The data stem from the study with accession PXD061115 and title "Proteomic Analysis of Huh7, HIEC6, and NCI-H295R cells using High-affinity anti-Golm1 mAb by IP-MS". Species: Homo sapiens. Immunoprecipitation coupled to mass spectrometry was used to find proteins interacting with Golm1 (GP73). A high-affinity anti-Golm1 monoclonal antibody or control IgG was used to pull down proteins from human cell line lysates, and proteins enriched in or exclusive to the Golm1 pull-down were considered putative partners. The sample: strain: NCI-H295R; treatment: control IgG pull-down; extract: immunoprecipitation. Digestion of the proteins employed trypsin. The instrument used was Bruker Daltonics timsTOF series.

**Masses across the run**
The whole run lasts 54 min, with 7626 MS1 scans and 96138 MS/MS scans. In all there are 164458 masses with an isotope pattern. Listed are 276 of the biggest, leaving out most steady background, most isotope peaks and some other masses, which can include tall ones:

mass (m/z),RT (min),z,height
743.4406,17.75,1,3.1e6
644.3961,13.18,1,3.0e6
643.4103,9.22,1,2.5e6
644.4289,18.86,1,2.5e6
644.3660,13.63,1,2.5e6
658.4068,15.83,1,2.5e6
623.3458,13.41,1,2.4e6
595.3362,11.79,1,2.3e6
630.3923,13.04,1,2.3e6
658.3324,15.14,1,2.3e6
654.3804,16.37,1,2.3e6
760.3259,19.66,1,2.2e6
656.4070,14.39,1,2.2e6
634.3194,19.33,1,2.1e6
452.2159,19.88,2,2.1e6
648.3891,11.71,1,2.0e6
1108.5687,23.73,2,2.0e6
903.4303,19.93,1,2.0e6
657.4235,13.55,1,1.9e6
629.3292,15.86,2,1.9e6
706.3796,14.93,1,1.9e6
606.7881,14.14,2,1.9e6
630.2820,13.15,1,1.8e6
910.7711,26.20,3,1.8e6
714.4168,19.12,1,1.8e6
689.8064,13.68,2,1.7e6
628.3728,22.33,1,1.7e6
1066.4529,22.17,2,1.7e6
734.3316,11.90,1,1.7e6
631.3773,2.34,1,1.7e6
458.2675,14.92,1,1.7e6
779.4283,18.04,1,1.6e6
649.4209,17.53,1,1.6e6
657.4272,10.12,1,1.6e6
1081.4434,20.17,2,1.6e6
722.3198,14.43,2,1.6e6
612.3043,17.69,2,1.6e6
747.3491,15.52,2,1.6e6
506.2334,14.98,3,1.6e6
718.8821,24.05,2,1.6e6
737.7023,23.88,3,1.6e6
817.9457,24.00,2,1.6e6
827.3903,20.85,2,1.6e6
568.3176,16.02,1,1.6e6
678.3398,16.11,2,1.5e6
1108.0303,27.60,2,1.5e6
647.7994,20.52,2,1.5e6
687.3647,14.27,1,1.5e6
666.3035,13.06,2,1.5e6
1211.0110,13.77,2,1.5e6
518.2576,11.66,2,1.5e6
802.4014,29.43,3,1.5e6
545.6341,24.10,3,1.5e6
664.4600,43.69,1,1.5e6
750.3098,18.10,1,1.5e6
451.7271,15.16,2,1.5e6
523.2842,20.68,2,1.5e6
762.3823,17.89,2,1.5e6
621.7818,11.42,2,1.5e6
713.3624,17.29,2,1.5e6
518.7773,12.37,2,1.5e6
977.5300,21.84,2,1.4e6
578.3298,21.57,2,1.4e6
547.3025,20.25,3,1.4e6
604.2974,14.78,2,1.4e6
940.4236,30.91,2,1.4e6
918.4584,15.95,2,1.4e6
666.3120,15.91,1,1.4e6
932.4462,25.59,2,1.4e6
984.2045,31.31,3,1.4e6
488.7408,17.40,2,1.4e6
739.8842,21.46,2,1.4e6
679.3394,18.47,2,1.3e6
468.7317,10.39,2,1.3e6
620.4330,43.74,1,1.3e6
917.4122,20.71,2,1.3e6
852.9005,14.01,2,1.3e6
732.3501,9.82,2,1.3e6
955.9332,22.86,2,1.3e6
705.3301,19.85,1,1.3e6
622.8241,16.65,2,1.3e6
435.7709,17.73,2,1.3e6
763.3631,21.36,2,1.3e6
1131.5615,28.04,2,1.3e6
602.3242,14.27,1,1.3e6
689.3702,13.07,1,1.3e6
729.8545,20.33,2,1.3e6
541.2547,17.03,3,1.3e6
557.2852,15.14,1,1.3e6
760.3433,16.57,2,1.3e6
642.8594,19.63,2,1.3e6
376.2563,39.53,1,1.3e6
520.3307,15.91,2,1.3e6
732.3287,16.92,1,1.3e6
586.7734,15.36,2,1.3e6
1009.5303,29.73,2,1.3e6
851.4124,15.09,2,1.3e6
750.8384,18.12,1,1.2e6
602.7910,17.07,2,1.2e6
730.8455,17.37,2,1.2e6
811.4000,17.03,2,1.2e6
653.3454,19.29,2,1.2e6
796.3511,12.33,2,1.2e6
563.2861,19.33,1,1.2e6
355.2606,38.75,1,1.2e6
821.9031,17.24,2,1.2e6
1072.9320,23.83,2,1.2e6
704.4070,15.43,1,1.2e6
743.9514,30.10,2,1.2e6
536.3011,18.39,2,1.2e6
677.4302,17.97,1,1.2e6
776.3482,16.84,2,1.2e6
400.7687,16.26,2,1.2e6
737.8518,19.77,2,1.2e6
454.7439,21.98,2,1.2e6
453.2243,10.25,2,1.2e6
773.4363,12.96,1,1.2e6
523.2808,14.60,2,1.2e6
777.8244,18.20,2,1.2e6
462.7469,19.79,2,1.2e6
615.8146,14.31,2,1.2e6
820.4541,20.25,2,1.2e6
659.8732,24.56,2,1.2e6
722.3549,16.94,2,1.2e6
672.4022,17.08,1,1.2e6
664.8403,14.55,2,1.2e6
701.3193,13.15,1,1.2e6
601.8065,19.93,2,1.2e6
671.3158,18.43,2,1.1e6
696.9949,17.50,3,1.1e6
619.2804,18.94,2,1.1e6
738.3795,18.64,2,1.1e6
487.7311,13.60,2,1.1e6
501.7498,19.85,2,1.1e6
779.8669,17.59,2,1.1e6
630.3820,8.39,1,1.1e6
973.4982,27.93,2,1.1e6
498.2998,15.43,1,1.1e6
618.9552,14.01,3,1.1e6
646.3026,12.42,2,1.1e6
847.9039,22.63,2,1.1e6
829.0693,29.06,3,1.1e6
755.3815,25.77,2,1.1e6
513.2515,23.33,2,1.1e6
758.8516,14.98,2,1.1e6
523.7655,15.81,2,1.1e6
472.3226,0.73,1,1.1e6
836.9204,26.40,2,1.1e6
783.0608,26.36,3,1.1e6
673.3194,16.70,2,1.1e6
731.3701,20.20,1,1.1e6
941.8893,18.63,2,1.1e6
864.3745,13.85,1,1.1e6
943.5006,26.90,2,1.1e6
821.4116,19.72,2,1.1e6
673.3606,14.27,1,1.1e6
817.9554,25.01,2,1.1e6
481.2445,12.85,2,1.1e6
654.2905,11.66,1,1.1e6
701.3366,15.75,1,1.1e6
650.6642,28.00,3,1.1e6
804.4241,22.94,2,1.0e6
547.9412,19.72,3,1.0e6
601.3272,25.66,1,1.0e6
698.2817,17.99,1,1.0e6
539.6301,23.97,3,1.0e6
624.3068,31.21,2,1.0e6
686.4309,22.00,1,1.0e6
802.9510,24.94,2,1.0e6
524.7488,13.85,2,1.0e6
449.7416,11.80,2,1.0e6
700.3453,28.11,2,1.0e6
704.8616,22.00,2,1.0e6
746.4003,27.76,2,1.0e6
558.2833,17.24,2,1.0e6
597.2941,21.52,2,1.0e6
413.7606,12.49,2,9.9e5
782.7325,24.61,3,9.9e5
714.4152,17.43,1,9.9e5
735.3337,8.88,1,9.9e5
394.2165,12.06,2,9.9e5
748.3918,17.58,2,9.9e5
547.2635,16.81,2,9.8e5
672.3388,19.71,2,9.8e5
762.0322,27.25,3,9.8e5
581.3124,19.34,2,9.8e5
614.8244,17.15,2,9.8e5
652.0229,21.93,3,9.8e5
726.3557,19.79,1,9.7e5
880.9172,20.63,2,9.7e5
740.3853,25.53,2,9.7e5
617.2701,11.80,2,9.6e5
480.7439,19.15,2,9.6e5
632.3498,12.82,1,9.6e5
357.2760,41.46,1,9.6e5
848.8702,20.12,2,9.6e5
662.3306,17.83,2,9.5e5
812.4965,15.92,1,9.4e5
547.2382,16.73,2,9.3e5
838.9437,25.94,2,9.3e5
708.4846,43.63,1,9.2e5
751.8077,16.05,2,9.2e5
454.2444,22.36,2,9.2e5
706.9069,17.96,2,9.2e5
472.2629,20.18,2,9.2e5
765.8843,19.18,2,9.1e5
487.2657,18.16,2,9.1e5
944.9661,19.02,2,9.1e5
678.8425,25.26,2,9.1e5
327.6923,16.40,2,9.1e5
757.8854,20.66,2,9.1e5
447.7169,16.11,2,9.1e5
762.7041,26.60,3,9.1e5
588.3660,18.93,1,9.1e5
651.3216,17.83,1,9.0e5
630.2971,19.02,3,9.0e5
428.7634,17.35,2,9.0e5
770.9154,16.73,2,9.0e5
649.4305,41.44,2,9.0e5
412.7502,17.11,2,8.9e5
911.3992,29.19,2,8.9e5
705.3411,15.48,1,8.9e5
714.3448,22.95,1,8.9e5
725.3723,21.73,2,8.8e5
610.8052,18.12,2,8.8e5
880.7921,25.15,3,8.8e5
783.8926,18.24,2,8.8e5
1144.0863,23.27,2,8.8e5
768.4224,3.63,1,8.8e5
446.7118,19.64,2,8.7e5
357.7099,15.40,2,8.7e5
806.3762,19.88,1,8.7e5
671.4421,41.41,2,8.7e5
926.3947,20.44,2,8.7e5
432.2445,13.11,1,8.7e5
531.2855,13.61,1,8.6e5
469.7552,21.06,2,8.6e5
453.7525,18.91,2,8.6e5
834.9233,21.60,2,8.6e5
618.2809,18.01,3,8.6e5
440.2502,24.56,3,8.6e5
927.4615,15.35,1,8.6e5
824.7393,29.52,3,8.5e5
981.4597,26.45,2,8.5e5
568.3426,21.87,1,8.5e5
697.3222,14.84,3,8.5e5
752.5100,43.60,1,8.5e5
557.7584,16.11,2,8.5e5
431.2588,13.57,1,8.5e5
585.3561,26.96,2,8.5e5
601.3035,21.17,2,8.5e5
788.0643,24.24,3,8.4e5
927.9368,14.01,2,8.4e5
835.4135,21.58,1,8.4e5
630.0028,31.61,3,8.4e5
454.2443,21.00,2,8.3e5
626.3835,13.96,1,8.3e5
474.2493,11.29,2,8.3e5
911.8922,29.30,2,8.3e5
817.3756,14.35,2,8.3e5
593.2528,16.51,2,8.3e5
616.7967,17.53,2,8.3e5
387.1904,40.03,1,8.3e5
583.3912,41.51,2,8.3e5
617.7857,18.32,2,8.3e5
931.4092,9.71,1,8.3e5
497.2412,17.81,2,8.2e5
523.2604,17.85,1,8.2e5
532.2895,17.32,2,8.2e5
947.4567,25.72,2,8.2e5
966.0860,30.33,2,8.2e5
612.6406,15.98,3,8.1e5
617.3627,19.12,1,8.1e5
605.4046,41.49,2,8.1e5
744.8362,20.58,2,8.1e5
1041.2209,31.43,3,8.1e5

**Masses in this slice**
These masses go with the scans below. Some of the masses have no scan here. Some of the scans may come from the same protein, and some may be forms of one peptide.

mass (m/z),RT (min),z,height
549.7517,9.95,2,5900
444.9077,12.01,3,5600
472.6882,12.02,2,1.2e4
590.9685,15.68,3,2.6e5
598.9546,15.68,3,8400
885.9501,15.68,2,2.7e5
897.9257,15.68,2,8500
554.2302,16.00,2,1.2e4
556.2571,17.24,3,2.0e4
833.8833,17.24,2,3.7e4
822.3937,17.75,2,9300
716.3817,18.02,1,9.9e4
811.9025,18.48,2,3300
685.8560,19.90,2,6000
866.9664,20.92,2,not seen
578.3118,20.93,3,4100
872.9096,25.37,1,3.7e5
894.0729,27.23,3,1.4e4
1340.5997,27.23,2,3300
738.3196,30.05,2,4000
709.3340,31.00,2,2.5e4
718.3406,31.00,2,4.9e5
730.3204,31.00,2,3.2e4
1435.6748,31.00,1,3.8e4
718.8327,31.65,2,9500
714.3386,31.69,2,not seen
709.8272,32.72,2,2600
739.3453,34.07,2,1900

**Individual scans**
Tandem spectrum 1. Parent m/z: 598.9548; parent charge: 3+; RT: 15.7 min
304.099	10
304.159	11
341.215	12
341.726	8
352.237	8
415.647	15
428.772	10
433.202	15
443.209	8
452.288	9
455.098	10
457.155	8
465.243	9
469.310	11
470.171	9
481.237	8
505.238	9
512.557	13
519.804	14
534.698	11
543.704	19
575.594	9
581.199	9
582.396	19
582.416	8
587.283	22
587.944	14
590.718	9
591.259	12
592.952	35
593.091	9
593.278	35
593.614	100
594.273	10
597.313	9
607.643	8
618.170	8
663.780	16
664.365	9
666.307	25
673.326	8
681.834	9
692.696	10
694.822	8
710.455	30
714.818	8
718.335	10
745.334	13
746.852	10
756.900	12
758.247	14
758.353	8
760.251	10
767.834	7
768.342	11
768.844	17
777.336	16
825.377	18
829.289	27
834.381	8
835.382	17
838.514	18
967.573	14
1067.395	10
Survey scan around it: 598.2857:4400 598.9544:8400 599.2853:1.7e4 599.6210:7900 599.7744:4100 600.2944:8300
Suggested sequence: KIQVLQQQADDAEER with an aluminium ion in place of three protons (+23.958 Da) (unlocalised)
Assignment confidence: fairly high
Source protein: Isoform 2 of Tropomyosin alpha-3 chain (TPM3, P06753-2) (or a close relative)
Labelled peaks: y2 at 304.159, internal-IQV at 341.215, b3-18 at 352.237, y3 at 433.202, b4-17 at 452.288, internal-DD(al)AE at 455.098, b4 at 469.310, y8-18(2+) at 470.171, y9-17(2+) at 534.698, b5 at 582.396, precursor-18(3+) at 592.952, precursor-17(3+) at 593.278, y11(2+) at 663.780, b12-17(2+) at 673.326, b12(2+) at 681.834, b6 at 710.455, y6 at 758.247, y13-18(2+) at 768.342, y13-17(2+) at 768.844, y13(2+) at 777.336, y14-17(2+) at 825.377, y7 at 829.289, b7 at 838.514, y9-18 at 1067.395

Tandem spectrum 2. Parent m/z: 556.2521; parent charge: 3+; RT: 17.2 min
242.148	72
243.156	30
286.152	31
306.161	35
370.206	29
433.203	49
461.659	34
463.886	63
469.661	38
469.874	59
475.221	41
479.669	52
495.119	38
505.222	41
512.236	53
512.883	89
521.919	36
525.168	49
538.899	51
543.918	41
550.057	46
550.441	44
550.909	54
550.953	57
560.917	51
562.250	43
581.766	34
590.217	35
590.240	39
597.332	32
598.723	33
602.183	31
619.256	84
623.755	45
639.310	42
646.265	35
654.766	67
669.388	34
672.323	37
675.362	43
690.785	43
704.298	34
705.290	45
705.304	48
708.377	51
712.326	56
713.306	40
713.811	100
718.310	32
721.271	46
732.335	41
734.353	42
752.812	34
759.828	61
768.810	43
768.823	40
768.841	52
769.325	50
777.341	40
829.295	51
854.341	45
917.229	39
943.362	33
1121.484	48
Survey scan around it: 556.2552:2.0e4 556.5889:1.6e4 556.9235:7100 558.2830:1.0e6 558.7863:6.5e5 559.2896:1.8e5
Suggested sequence: no confident match

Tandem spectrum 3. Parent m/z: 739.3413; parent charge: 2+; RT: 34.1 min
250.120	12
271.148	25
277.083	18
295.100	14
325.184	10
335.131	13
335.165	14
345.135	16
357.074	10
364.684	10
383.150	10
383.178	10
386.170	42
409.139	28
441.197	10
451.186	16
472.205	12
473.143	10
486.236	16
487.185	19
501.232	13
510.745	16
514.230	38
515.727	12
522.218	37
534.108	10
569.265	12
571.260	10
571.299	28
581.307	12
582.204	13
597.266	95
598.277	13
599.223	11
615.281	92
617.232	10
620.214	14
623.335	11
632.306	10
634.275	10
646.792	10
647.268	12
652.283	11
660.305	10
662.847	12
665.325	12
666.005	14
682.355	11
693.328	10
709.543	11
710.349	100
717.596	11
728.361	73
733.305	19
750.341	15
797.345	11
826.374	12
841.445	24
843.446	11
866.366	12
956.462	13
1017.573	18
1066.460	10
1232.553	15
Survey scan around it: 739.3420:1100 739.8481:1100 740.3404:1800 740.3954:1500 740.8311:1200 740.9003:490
Suggested sequence: (+26)-MLDQTLLDLNEM(ox)
Assignment confidence: fairly high
Source protein: Isoform 2 of Tropomyosin alpha-3 chain (TPM3, P06753-2)
Labelled peaks: b2 at 271.148, y2-18 at 277.083, y2 at 295.100, b3 at 386.170, y3 at 409.139, internal-DLNE at 472.205, a4 at 486.236, b4 at 514.230, y4 at 522.218, b5-18 at 597.266, b5 at 615.281, y5-17 at 620.214, b6-18 at 710.349, b6 at 728.361, y6-17 at 733.305, y6 at 750.341, b7 at 841.445, b8 at 956.462

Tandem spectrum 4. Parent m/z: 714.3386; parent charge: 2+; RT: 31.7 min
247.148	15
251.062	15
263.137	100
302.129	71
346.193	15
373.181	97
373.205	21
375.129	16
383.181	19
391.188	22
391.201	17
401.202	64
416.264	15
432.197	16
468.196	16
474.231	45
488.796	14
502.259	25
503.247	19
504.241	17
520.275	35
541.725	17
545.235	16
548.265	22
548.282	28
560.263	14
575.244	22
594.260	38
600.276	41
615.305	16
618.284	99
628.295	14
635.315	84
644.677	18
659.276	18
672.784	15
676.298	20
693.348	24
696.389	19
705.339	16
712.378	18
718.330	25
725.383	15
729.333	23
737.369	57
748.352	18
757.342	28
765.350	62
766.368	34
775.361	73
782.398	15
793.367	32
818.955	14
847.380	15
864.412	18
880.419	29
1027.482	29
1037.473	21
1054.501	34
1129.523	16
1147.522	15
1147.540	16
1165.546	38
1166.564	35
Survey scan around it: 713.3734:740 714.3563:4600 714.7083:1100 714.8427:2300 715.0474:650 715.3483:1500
Suggested sequence: SVDVFGSTPFQPF
Assignment confidence: high
Source protein: BMP-2-inducible protein kinase (BMP2K, Q9NSY1)
Labelled peaks: y2 at 263.137, b3 at 302.129, a4 at 373.205, y3 at 391.201, b4 at 401.202, internal-TPFQ at 474.231, a5 at 520.275, b5 at 548.265, y5-17 at 618.284, y5 at 635.315, precursor-18(2+) at 705.339, b8-18 at 775.361, b8 at 793.367, y8 at 880.419, y9 at 1027.482, b10 at 1037.473, b11-18 at 1147.540, b11 at 1165.546

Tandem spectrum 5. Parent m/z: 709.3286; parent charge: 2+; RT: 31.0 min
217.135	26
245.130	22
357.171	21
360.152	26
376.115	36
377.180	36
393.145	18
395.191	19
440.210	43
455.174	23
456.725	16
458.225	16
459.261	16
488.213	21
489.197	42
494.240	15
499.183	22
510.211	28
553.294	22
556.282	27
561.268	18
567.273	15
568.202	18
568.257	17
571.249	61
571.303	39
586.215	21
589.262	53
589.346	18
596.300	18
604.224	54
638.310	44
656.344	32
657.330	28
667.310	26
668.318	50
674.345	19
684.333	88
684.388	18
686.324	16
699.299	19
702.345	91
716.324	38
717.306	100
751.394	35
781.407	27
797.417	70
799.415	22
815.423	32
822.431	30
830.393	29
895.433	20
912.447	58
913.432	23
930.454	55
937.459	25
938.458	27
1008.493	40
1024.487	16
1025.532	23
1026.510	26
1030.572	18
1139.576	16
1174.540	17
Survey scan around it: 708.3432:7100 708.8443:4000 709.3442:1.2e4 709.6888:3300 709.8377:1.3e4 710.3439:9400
Suggested sequence: MLDQTLLD(-h2o)LNEM
Assignment confidence: fairly high
Source protein: Isoform 2 of Tropomyosin alpha-3 chain (TPM3, P06753-2)
Labelled peaks: a2 at 217.135, b2 at 245.130, b3 at 360.152, y3-17 at 376.115, y3 at 393.145, internal-LDQT at 458.225, b4 at 488.213, y4-17 at 489.197, a5 at 561.268, b5-18 at 571.249, y5-17 at 586.215, b5 at 589.262, a6 at 674.345, b6-18 at 684.333, y6-17 at 699.299, b6 at 702.345, y6 at 716.324, b7-18 at 797.417, b7 at 815.423, b8-17 at 895.433, b8 at 912.447, y8-17 at 913.432, y8 at 930.454, b9-17 at 1008.493, b9 at 1025.532, b10 at 1139.576

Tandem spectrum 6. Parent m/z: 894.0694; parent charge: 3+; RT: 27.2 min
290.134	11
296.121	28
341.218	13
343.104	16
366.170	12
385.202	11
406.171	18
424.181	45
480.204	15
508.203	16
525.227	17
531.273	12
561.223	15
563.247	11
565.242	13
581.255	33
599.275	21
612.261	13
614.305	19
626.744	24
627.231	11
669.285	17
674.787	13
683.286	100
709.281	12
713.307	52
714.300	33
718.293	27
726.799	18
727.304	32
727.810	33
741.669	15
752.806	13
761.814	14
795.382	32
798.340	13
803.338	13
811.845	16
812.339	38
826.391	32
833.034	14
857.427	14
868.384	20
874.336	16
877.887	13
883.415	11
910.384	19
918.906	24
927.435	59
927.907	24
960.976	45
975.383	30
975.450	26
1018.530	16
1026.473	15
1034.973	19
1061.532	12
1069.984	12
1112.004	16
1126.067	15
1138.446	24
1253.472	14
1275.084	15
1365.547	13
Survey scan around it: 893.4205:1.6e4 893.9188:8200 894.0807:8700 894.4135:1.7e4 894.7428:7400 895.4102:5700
Suggested sequence: TPQNSADC(cam)TYNLSSTLTLTSTQYN
Assignment confidence: high
Labelled peaks: internal-TST at 290.134, y2 at 296.121, y3-18 at 406.171, y3 at 424.181, internal-STQY at 480.204, y4-17 at 508.203, y4 at 525.227, b6 at 599.275, y5 at 612.261, y6 at 713.307, b7 at 714.300, y7 at 826.391, b8 at 874.336, y8 at 927.435, b9 at 975.383, b10 at 1138.446

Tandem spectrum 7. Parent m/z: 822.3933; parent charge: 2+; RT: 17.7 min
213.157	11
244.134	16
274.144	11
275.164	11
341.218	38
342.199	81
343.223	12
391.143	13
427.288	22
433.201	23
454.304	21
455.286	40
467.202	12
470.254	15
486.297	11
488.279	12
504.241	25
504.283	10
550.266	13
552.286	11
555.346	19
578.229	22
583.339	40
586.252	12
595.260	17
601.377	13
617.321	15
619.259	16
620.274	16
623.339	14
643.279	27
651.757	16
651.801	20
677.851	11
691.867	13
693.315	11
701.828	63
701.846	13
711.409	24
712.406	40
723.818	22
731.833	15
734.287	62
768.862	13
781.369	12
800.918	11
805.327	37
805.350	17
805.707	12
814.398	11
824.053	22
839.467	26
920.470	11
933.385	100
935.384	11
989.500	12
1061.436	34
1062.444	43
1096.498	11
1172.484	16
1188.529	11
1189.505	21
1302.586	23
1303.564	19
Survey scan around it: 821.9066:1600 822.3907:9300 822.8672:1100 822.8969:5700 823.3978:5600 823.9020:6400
Suggested sequence: IQ(deam)VLQQQADDAEER
Assignment confidence: high
Source protein: Isoform 2 of Tropomyosin alpha-3 chain (TPM3, P06753-2) (or a close relative)
Labelled peaks: internal-VL at 213.157, internal-VLQ at 341.218, b3 at 342.199, a4 at 427.288, y3 at 433.201, b4 at 455.286, y8(2+) at 467.202, y4 at 504.241, a5 at 555.346, b5 at 583.339, y10-18(2+) at 586.252, y10(2+) at 595.260, y5 at 619.259, y11-17(2+) at 643.279, y11(2+) at 651.801, b6 at 711.409, y6 at 734.287, y7 at 805.327, b7 at 839.467, y8 at 933.385, y9 at 1061.436, y9 iso1 at 1062.444, y10-17 at 1172.484, y10 at 1189.505, y11 at 1302.586

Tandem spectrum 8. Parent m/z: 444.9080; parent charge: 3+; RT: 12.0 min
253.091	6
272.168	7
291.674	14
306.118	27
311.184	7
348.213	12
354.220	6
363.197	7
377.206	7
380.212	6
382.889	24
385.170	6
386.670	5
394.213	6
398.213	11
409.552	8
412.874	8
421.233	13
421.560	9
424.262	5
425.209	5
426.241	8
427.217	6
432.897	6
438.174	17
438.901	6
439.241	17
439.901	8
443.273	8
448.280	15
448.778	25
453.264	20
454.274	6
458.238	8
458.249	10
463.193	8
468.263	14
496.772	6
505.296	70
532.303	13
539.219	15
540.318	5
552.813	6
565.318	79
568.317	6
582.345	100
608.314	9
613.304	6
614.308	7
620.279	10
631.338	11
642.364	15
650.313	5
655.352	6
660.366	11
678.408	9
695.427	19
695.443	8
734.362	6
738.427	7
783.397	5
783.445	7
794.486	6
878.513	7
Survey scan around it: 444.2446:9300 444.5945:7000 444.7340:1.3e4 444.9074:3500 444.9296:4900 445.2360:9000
Suggested sequence: ADHNTVLPGRPR
Assignment confidence: high
Source protein: BMP-2-inducible protein kinase (BMP2K, Q9NSY1)
Labelled peaks: internal-DH at 253.091, y2 at 272.168, y5(2+) at 291.674, b3-18 at 306.118, internal-PGR at 311.184, y6(2+) at 348.213, internal-LPGR at 424.262, b4 at 438.174, precursor-18(3+) at 438.901, precursor-17(3+) at 439.241, y8(2+) at 448.280, y4-17 at 468.263, y9(2+) at 505.296, b5 at 539.219, y5-17 at 565.318, y5 at 582.345, b6-18 at 620.279, y11(2+) at 631.338, y6-17 at 678.408, y6 at 695.427, y7 at 794.486, y8-17 at 878.513

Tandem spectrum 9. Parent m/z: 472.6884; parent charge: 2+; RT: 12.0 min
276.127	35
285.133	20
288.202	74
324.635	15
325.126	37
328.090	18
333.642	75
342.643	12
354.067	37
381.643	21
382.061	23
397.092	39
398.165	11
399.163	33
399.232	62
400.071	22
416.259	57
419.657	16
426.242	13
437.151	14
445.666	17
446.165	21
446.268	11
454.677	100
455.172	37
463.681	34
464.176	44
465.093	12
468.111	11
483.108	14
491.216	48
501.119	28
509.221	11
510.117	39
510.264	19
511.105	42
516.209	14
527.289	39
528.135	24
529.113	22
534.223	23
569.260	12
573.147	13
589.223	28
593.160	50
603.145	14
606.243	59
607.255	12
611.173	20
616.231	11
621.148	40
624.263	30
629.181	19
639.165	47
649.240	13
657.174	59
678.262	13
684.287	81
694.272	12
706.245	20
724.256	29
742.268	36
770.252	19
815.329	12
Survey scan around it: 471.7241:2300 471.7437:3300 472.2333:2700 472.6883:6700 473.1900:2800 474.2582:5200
Suggested sequence: EMDEQIR with an aluminium ion in place of three protons (+23.958 Da) (unlocalised)
Assignment confidence: fairly high
Source protein: Isoform 2 of Tropomyosin alpha-3 chain (TPM3, P06753-2) (or a close relative)
Labelled peaks: y4-18(2+) at 276.127, y4(2+) at 285.133, y2 at 288.202, y5-18(2+) at 333.642, y5(2+) at 342.643, internal-MDE(al)-18 at 382.061, internal-DE(al)Q at 397.092, y6-18(2+) at 399.163, y3-17 at 399.232, internal-MDE(al) at 400.071, y3 at 416.259, precursor-18(2+) at 463.681, precursor-17(2+) at 464.176, a4 at 501.119, b4-18 at 511.105, internal-MDE(al)Q at 528.135, b4 at 529.113, y4 at 569.260, a5 at 629.181, b5-18 at 639.165, b5 at 657.174, y5 at 684.287, b6 at 770.252, y6 at 815.329

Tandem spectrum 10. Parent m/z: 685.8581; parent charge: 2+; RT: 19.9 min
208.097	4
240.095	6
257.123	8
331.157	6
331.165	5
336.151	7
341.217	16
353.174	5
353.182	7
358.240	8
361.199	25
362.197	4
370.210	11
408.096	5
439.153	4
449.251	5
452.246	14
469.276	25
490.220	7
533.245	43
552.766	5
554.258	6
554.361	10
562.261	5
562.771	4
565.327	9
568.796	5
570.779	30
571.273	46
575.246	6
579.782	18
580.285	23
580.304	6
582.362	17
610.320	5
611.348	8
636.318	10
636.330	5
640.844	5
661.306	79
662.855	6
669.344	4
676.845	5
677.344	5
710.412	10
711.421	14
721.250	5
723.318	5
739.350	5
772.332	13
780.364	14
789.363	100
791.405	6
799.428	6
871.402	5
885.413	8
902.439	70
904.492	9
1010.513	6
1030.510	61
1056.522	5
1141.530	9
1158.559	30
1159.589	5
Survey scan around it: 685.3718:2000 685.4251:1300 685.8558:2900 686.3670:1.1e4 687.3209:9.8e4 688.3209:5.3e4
Suggested sequence: VLQQLQQGDWR
Assignment confidence: high
Source protein: BMP-2-inducible protein kinase (BMP2K, Q9NSY1)
Labelled peaks: internal-QQ at 257.123, y5(2+) at 331.157, b3 at 341.217, y2 at 361.199, internal-LQQ at 370.210, b4-17 at 452.246, b4 at 469.276, y4 at 533.245, a5 at 554.361, b5-17 at 565.327, y9-18(2+) at 570.779, y9-17(2+) at 571.273, y9(2+) at 579.782, y9(2+) iso1 at 580.285, b5 at 582.362, y10(2+) at 636.330, y5 at 661.306, precursor-18(2+) at 676.845, precursor-17(2+) at 677.344, b6 at 710.412, y6-17 at 772.332, y6 at 789.363, y7-17 at 885.413, y7 at 902.439, b9 at 1010.513, y8 at 1030.510, y9-17 at 1141.530, y9 at 1158.559

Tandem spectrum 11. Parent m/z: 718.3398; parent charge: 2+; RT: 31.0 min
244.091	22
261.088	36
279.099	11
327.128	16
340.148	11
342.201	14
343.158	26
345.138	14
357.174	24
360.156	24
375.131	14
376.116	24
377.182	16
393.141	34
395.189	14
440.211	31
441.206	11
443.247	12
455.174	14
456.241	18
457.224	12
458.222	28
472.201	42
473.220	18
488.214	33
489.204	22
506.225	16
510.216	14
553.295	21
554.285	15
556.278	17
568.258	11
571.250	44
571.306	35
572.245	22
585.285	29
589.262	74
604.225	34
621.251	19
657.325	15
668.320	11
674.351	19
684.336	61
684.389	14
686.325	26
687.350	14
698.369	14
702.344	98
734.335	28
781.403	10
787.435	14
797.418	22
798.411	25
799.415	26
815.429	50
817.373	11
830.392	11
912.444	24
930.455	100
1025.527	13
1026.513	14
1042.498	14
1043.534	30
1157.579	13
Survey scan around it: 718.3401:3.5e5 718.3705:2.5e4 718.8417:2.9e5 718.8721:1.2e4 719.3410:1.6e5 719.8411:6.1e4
Compared with scan 5, this peptide measures about 18.02 Da heavier. Shared peaks include scan 5's b3, b4, b5, b6, b7 and y3. Moved by the same mass: that scan's b8 to 930.455, b9 to 1043.534, b10 to 1157.579, y6 to 734.335.
Suggested sequence: MLDQTLLDLNEM
Assignment confidence: high
Source protein: Isoform 2 of Tropomyosin alpha-3 chain (TPM3, P06753-2)
Labelled peaks: internal-DQ at 244.091, y2-18 at 261.088, y2 at 279.099, internal-DQT-18 at 327.128, internal-LLD at 342.201, internal-DLN at 343.158, internal-DQT at 345.138, internal-LDQ at 357.174, b3 at 360.156, y3-18 at 375.131, y3-17 at 376.116, y3 at 393.141, internal-TLLD at 443.247, internal-LDLN at 456.241, internal-LDQT at 458.222, internal-DLNE at 472.201, b4 at 488.214, y4 at 506.225, b5-18 at 571.250, b5 at 589.262, y5-17 at 604.225, y5 at 621.251, a6 at 674.351, b6-18 at 684.336, b6 at 702.344, y6 at 734.335, a7 at 787.435, b7-18 at 797.418, b7 at 815.429, y7-17 at 830.392, b8-18 at 912.444, b8 at 930.455, b9-18 at 1025.527, b9-17 at 1026.513, b9 at 1043.534, b10 at 1157.579

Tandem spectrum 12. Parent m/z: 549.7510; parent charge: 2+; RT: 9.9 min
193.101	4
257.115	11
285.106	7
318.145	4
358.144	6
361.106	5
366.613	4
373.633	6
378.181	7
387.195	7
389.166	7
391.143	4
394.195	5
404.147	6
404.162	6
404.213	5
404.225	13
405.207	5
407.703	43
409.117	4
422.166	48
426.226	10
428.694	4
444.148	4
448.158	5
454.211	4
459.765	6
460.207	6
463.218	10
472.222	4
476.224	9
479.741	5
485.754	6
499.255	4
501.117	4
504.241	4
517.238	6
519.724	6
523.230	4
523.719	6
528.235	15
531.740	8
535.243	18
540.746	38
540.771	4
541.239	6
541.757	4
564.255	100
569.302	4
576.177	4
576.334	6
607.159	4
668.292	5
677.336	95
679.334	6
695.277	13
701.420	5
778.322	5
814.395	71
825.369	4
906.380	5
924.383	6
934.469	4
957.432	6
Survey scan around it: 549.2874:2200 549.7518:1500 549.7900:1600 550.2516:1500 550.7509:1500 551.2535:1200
Suggested sequence: (+26)-EEHLC(cam)TQR
Assignment confidence: fairly high
Source protein: Isoform 2 of Tropomyosin alpha-3 chain (TPM3, P06753-2)
Labelled peaks: a2 at 257.115, b2 at 285.106, y3-17 at 387.195, b3-18 at 404.147, y3 at 404.225, y6(2+) at 407.703, b3 at 422.166, y7-18(2+) at 463.218, y7(2+) at 472.222, b4-18 at 517.238, b4 at 535.243, precursor-18(2+) at 540.746, precursor-17(2+) at 541.239, y4 at 564.255, y5 at 677.336, b5 at 695.277, b6-18 at 778.322, y6 at 814.395, b7-18 at 906.380, b7 at 924.383

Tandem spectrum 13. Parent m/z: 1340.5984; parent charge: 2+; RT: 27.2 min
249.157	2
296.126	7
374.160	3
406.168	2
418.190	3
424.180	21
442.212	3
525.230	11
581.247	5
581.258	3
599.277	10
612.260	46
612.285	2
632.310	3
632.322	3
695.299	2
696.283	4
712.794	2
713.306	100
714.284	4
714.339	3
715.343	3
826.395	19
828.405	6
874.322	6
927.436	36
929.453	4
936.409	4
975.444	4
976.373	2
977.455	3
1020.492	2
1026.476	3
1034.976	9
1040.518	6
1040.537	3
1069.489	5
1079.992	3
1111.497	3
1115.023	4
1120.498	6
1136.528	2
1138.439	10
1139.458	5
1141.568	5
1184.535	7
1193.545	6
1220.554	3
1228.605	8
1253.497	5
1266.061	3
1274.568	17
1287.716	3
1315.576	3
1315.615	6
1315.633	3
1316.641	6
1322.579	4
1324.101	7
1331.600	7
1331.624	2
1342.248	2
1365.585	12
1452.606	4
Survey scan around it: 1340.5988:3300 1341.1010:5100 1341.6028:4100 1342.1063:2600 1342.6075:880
The same neutral mass as scan 6, in a different charge state and at about the same time. The peaks in common include scan 6's b10, y2, y3, y4, y5, y6, y7 and y8.
Suggested sequence: TPQNSADC(cam)TYNLSSTLTLTSTQYN
Assignment confidence: high
Labelled peaks: y2 at 296.126, y3-18 at 406.168, internal-TSTQ at 418.190, y3 at 424.180, y4 at 525.230, b6-18 at 581.258, b6 at 599.277, y5 at 612.260, y6-18 at 695.299, b7-18 at 696.283, y6 at 713.306, y7 at 826.395, b8 at 874.322, y8 at 927.436, y9 at 1040.518, b10 at 1138.439, y10 at 1141.568, y11 at 1228.605, y12 at 1315.633, precursor-18(2+) at 1331.600, b12 at 1365.585, b13 at 1452.606

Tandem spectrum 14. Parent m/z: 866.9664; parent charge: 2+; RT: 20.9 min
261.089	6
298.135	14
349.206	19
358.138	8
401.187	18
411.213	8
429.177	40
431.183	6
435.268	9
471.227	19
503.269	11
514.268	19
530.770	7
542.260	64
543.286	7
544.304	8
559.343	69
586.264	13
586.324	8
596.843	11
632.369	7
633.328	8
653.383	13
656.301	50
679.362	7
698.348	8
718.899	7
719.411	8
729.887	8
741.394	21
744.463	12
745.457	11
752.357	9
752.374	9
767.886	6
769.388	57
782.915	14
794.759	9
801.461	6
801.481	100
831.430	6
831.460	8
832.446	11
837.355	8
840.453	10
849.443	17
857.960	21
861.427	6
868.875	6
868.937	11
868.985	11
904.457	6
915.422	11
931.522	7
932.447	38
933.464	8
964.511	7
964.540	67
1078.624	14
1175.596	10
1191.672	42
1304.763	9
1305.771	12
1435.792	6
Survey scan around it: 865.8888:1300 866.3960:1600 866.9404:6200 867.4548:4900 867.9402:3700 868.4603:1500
Suggested sequence: APEMINLYGGKPITTK
Assignment confidence: high
Source protein: BMP-2-inducible protein kinase (BMP2K, Q9NSY1)
Labelled peaks: internal-EM at 261.089, b3 at 298.135, y3 at 349.206, internal-PEM at 358.138, b4 at 429.177, internal-PEMI at 471.227, a5 at 514.268, b5 at 542.260, y5 at 559.343, b6 at 656.301, internal-PEMINL at 698.348, a7 at 741.394, y7 at 744.463, b7-17 at 752.357, b7 at 769.388, y14(2+) at 782.915, y8 at 801.481, y15(2+) at 831.460, precursor-18(2+) at 857.960, a8 at 904.457, b8-17 at 915.422, b8 at 932.447, y9 at 964.540, y11 at 1191.672, y12 at 1304.763, y12 iso1 at 1305.771, y13 at 1435.792

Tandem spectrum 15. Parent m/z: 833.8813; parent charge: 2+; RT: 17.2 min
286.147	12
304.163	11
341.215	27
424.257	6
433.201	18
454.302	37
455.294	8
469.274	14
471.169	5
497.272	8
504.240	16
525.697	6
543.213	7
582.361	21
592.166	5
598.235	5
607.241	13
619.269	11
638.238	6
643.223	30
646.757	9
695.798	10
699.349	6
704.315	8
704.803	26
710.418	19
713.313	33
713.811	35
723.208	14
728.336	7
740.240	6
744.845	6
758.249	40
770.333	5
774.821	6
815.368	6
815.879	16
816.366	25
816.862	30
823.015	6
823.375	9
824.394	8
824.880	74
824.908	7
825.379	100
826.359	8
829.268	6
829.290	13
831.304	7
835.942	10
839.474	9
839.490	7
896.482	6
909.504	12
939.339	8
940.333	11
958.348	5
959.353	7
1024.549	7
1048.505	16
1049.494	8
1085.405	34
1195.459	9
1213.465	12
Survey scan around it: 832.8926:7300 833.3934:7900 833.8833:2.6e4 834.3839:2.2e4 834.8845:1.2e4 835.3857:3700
Relative to scan 1, this peptide measures about 128.09 Da lighter. Shared peaks include scan 1's y2, y3, y6 and y7. Moved by the same mass: that scan's b4 to 341.215 (b3 here), b5 to 454.302 (b4 here), b6 to 582.361 (b5 here), b7 to 710.418 (b6 here).
Suggested sequence: IQVLQQQADDAEER with an aluminium ion in place of three protons (+23.958 Da); the site is not settled
Assignment confidence: fairly high
Source protein: Isoform 2 of Tropomyosin alpha-3 chain (TPM3, P06753-2) (or a close relative)
Labelled peaks: y2-18 at 286.147, y2 at 304.163, b3 at 341.215, y3 at 433.201, b4 at 454.302, internal-QVLQ at 469.274, y4 at 504.240, y9(2+) at 543.213, b5 at 582.361, y10-18(2+) at 598.235, y10(2+) at 607.241, y5 at 643.223, y12-18(2+) at 704.315, y12-17(2+) at 704.803, b6 at 710.418, y12(2+) at 713.313, y12(2+) iso1 at 713.811, y6-18 at 740.240, y6 at 758.249, precursor-18(2+) at 824.880, precursor-17(2+) at 825.379, y7 at 829.290, b8 at 909.504, y8-18 at 939.339, y8-17 at 940.333, b9 at 1024.549, y9 at 1085.405, y10-18 at 1195.459, y10 at 1213.465

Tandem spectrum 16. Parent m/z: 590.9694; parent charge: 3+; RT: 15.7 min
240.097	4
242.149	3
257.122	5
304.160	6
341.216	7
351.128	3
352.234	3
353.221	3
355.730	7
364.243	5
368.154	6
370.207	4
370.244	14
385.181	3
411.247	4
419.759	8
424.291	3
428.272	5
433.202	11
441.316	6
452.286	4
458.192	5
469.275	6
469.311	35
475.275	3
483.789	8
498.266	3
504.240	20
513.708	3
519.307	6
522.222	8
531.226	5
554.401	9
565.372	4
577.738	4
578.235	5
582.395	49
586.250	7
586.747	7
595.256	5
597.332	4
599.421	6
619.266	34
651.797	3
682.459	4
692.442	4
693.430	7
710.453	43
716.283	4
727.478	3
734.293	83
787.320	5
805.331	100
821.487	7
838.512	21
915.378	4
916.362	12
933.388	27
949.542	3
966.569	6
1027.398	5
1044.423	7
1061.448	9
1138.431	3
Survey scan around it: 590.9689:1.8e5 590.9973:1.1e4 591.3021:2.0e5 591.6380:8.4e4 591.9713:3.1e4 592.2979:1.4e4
Relative to scan 1, this peptide measures about 23.96 Da lighter. Recurring here: that scan's b4, b5, b6, b7, y2 and y3. Moved by the same mass, divided by the ion's charge: scan 1's y6 to 734.293, y7 to 805.331, y11(2+) to 651.797.
Suggested sequence: KIQVLQQQADDAEER
Assignment confidence: high
Source protein: Isoform 2 of Tropomyosin alpha-3 chain (TPM3, P06753-2) (or a close relative)
Labelled peaks: internal-IQ at 242.149, internal-QQ at 257.122, y2 at 304.160, internal-IQV at 341.216, b3-18 at 352.234, b3-17 at 353.221, b6(2+) at 355.730, internal-LQQ at 370.207, b3 at 370.244, internal-QQQ at 385.181, b7-17(2+) at 411.247, b7(2+) at 419.759, y3 at 433.202, a4 at 441.316, b4-17 at 452.286, y8-18(2+) at 458.192, internal-QVLQ at 469.275, b4 at 469.311, b8-17(2+) at 475.275, b8(2+) at 483.789, internal-LQQQ at 498.266, y4 at 504.240, b9(2+) at 519.307, y9-18(2+) at 522.222, y9(2+) at 531.226, a5 at 554.401, b5-17 at 565.372, b5 at 582.395, y10-18(2+) at 586.250, y10-17(2+) at 586.747, y10(2+) at 595.256, y5 at 619.266, y11(2+) at 651.797, a6 at 682.459, b6-18 at 692.442, b6-17 at 693.430, b6 at 710.453, y6-18 at 716.283, y6 at 734.293, y7-18 at 787.320, y7 at 805.331, b7-17 at 821.487, b7 at 838.512, y8-18 at 915.378, y8-17 at 916.362, y8 at 933.388, b8-17 at 949.542, b8 at 966.569, y9-17 at 1044.423, y9 at 1061.448

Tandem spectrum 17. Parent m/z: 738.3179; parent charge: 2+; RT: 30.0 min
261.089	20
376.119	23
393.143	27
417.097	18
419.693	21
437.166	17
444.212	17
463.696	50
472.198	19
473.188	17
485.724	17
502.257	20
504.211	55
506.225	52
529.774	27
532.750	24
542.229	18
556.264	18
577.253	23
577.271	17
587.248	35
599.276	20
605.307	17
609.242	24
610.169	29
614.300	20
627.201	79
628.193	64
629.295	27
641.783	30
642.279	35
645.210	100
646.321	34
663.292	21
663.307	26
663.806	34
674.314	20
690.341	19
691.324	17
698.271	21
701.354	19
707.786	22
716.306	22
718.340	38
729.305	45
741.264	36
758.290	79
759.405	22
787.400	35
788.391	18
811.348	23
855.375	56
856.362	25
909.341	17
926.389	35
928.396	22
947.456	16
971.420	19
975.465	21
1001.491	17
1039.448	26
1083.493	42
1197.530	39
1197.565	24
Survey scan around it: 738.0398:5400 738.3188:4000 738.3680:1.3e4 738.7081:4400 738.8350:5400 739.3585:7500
Relative to scan 11, the neutral mass is about 39.96 Da heavier. Recurring here: scan 11's y3 and y4. Moved by the same mass: scan 11's b9 to 1083.493, b10 to 1197.530.
Suggested sequence: M(ox)LDQTLLDLNEM plus an aluminium ion in place of three protons (+23.958 Da), site not determined
Assignment confidence: fairly high
Source protein: Isoform 2 of Tropomyosin alpha-3 chain (TPM3, P06753-2)
Labelled peaks: y2-18 at 261.089, y3-17 at 376.119, y3 at 393.143, b4 at 504.211, y4 at 506.225, b5-18 at 587.248, y5-18 at 627.201, y5-17 at 628.193, y5 at 645.210, a6 at 690.341, b6 at 718.340, precursor-18(2+) at 729.305, y6-17 at 741.264, y6 at 758.290, b9 at 1083.493, b10 at 1197.530

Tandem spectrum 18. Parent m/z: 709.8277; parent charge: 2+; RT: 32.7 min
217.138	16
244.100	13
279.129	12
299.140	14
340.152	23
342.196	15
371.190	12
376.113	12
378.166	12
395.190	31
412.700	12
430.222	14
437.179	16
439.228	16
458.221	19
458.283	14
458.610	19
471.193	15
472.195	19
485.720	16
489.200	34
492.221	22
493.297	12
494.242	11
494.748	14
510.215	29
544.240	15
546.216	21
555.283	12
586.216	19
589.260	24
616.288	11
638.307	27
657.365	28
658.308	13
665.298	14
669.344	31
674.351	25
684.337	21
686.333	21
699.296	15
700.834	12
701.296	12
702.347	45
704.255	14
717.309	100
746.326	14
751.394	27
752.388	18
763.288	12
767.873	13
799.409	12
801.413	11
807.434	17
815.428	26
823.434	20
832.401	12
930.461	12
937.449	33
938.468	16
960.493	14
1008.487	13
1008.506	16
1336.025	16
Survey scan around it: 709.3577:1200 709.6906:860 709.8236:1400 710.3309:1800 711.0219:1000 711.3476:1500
Suggested sequence: MLDQTLLDLN(-nh3)EM
Assignment confidence: very low
Source protein: Isoform 2 of Tropomyosin alpha-3 chain (TPM3, P06753-2), if the peptide is right
Labelled peaks: a2 at 217.138, y3 at 376.113, internal-LDQT at 458.221, b4-17 at 471.193, y4 at 489.200, y5-18 at 586.216, b5 at 589.260, a6 at 674.351, b6-18 at 684.337, y6-18 at 699.296, precursor-18(2+) at 700.834, b6 at 702.347, y6 at 717.309, b7 at 815.428, b8 at 930.461

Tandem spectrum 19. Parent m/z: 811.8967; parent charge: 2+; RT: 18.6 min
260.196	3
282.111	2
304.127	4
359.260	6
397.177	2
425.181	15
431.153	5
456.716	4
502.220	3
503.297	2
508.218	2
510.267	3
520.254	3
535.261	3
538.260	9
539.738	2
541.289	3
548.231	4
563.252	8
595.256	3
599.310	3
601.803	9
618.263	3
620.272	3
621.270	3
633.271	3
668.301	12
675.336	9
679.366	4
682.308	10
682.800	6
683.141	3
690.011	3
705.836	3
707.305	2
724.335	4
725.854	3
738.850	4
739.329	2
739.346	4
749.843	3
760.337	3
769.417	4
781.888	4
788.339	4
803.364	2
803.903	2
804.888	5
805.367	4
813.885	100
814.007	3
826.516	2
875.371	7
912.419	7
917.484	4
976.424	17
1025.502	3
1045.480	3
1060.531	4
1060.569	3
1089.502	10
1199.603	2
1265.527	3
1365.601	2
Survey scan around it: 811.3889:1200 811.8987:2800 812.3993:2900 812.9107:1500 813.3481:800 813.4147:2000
Suggested sequence: (pyro)-QNSLHGSFHSADVLK
Assignment confidence: fairly high
Source protein: BMP-2-inducible protein kinase (BMP2K, Q9NSY1)
Labelled peaks: y2 at 260.196, y3 at 359.260, a5 at 535.261, b10(2+) at 539.738, b5 at 563.252, y11(2+) at 599.310, b6 at 620.272, b13(2+) at 682.308, b7 at 707.305, b14(2+) at 738.850, b14(2+) iso1 at 739.346, y7 at 769.417, y10 at 1060.531

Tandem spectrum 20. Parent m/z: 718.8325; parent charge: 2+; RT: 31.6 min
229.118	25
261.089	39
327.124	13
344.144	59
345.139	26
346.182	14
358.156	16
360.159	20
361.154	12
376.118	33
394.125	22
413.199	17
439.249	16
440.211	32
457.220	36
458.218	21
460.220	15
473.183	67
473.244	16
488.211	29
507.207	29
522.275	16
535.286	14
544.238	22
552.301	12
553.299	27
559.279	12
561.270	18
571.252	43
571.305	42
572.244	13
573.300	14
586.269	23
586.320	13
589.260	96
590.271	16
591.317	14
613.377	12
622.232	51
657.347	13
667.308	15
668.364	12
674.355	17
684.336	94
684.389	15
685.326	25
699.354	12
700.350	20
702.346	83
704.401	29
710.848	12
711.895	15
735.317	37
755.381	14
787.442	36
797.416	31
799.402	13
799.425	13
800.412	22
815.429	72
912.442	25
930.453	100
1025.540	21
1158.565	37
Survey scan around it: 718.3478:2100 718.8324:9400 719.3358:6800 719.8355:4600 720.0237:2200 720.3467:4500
Against scan 11, the neutral mass is about 0.99 Da heavier. The peaks in common include scan 11's b3, b4, b5, b6, b7 and b8. Moved by the same mass: that scan's b10 to 1158.565, y3 to 394.125, y4 to 507.207, y5 to 622.232, y6 to 735.317.
Suggested sequence: MLDQTLLDLN(deam)EM
Assignment confidence: high
Source protein: Isoform 2 of Tropomyosin alpha-3 chain (TPM3, P06753-2)
Labelled peaks: internal-LD at 229.118, y2-18 at 261.089, internal-DLN(deam) at 344.144, internal-DQT at 345.139, internal-LN(deam)E at 358.156, b3 at 360.159, y3-18 at 376.118, y3 at 394.125, internal-LDQT at 458.218, a4 at 460.220, internal-DLN(deam)E at 473.183, b4 at 488.211, y4 at 507.207, a5 at 561.270, b5-18 at 571.252, b5 at 589.260, y5 at 622.232, b6-18 at 684.336, b6-17 at 685.326, b6 at 702.346, y6 at 735.317, b7-18 at 797.416, b7 at 815.429, b8-18 at 912.442, b8 at 930.453, b9-18 at 1025.540, b10 at 1158.565

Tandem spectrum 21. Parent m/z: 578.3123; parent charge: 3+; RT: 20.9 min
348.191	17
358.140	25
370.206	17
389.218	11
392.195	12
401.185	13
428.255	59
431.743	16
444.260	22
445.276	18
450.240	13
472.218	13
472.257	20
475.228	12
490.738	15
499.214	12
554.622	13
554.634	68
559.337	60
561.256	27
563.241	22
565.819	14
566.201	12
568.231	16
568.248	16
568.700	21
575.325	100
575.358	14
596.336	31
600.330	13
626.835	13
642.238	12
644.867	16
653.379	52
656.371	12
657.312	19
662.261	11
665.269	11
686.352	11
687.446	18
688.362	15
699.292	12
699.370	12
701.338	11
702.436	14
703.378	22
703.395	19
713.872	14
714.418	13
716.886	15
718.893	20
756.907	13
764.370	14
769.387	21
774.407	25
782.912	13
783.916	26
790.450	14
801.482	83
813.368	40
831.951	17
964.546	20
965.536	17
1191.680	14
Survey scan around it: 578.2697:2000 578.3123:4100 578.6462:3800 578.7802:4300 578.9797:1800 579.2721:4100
Same neutral mass as scan 14, at another charge and at about the same time. Recurring here: scan 14's b7, y5, y8, y9, y11 and y14(2+).
Suggested sequence: APEMINLYGGKPITTK
Assignment confidence: fairly high
Source protein: BMP-2-inducible protein kinase (BMP2K, Q9NSY1)
Labelled peaks: internal-PEM at 358.140, internal-MINL at 472.257, y15(3+) at 554.634, y5 at 559.337, y11(2+) at 596.336, y6 at 687.446, b7 at 769.387, y14-17(2+) at 774.407, y14(2+) at 782.912, y8 at 801.482, y9 at 964.546, y11 at 1191.680

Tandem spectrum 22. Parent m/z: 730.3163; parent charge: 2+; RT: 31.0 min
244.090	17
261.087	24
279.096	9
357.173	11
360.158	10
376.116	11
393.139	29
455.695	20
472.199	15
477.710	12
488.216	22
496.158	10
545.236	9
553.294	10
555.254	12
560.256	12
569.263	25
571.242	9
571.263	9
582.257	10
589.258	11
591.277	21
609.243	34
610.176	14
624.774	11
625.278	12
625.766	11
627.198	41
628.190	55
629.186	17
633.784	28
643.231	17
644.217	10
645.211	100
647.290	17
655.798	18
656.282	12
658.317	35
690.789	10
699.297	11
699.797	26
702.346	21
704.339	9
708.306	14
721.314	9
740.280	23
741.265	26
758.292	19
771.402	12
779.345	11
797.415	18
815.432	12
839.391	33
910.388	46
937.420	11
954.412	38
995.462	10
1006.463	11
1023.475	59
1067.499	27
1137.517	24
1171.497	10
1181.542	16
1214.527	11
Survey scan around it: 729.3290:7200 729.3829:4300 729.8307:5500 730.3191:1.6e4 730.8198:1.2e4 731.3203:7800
Relative to scan 17, this peptide measures about 16.00 Da lighter. Recurring here: that scan's y3, y5 and y6. Shifted by that mass: scan 17's b4 to 488.216, b6 to 702.346, b9 to 1067.499, b10 to 1181.542.
Suggested sequence: MLDQTLLDLNEM, carrying an aluminium ion in place of three protons (+23.958 Da) at an undetermined site
Assignment confidence: fairly high
Source protein: Isoform 2 of Tropomyosin alpha-3 chain (TPM3, P06753-2)
Labelled peaks: internal-DQ at 244.090, y2-18 at 261.087, y2 at 279.096, internal-LDQ at 357.173, b3 at 360.158, y3-17 at 376.116, y3 at 393.139, b4 at 488.216, internal-D(al)LNE at 496.158, b5 at 589.258, y5-18 at 627.198, y5-17 at 628.190, y5 at 645.211, b6 at 702.346, precursor-18(2+) at 721.314, y6-18 at 740.280, y6-17 at 741.265, y6 at 758.292, b7-18 at 797.415, b7 at 815.432, b8 at 954.412, b9 at 1067.499, b10 at 1181.542

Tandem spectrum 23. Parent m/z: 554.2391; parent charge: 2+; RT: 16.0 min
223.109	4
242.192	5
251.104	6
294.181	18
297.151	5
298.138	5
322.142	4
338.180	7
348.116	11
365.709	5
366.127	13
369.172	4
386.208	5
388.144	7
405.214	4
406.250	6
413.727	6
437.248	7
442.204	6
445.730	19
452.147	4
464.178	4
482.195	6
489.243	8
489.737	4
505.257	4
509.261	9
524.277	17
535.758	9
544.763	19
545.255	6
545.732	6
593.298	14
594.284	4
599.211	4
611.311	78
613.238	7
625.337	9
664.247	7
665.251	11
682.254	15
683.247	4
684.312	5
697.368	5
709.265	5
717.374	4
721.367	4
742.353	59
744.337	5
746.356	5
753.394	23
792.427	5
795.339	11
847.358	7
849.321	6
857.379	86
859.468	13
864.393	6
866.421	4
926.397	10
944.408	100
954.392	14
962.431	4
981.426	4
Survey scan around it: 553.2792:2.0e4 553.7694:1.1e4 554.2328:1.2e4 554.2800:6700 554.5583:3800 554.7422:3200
Suggested sequence: YSDMSSVYR
Assignment confidence: high
Source protein: BMP-2-inducible protein kinase (BMP2K, Q9NSY1)
Labelled peaks: a2 at 223.109, b2 at 251.104, y5-18(2+) at 297.151, y2 at 338.180, b3-18 at 348.116, b3 at 366.127, y3 at 437.248, y4 at 524.277, y5-18 at 593.298, y5-17 at 594.284, y5 at 611.311, y6 at 742.353, y7 at 857.379, y8-18 at 926.397, y8 at 944.408
Another precursor seems to contribute: ESHQMSIFK (2+), giving y2 at 294.181, b4 at 482.195, b5 at 613.238, y5 at 625.337, y6 at 753.394

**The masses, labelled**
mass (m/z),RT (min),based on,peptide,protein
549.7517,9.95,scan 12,(+26)-EEHLC(cam)TQR,TPM3
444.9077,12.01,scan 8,ADHNTVLPGRPR,BMP2K
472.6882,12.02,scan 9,"EMDEQIR, carrying an aluminium ion in place of three protons (+23.958 Da) at an undetermined site",TPM3 (or a close relative)
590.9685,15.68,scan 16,KIQVLQQQADDAEER,TPM3 (or a close relative)
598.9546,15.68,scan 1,KIQVLQQQADDAEER + an aluminium ion in place of three protons (+23.958 Da) (site open),TPM3 (or a close relative)
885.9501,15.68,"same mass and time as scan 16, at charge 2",KIQVLQQQADDAEER,TPM3 (or a close relative)
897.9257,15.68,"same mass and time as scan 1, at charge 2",KIQVLQQQADDAEER + an aluminium ion in place of three protons (+23.958 Da) (site open),TPM3 (or a close relative)
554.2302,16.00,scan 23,YSDMSSVYR,BMP2K
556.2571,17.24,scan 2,not assigned,-
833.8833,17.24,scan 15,"IQVLQQQADDAEER, carrying an aluminium ion in place of three protons (+23.958 Da) at an undetermined site",TPM3 (or a close relative)
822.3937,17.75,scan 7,IQ(deam)VLQQQADDAEER,TPM3 (or a close relative)
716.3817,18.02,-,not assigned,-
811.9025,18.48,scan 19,(pyro)-QNSLHGSFHSADVLK,BMP2K
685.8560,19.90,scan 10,VLQQLQQGDWR,BMP2K
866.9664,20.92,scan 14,APEMINLYGGKPITTK,BMP2K
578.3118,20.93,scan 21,APEMINLYGGKPITTK,BMP2K
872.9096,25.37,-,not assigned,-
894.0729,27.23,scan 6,TPQNSADC(cam)TYNLSSTLTLTSTQYN,-
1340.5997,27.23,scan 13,TPQNSADC(cam)TYNLSSTLTLTSTQYN,-
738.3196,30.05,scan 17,"M(ox)LDQTLLDLNEM and an aluminium ion in place of three protons (+23.958 Da), position not fixed by the fragments",TPM3
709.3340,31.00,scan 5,MLDQTLLD(-h2o)LNEM,TPM3
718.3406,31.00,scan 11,MLDQTLLDLNEM,TPM3
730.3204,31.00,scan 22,MLDQTLLDLNEM with an aluminium ion in place of three protons (+23.958 Da) (unlocalised),TPM3
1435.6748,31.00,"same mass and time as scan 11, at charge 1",MLDQTLLDLNEM,TPM3
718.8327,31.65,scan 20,MLDQTLLDLN(deam)EM,TPM3
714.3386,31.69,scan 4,SVDVFGSTPFQPF,BMP2K
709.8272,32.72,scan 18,MLDQTLLDLN(-nh3)EM (only a guess),"TPM3, if the peptide is right"
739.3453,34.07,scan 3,(+26)-MLDQTLLDLNEM(ox),TPM3

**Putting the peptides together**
- Scans 1, 3, 5, 7, 9, 11, 12, 15, 16, 17, 20 and 22: 5 peptides of Isoform 2 of Tropomyosin alpha-3 chain (TPM3, P06753-2). These scans cover residues 13-27, 156-162 and 229-248 of its 248 residues. 3 of the peptides could also come from a close relative. Scan 18 may belong here too.
- Scans 4, 8, 10, 14, 19, 21 and 23: 6 peptides of BMP-2-inducible protein kinase (BMP2K, Q9NSY1). These scans cover residues 231-246, 437-447, 813-821, 928-940 and 1093-1119 of its 1161 residues.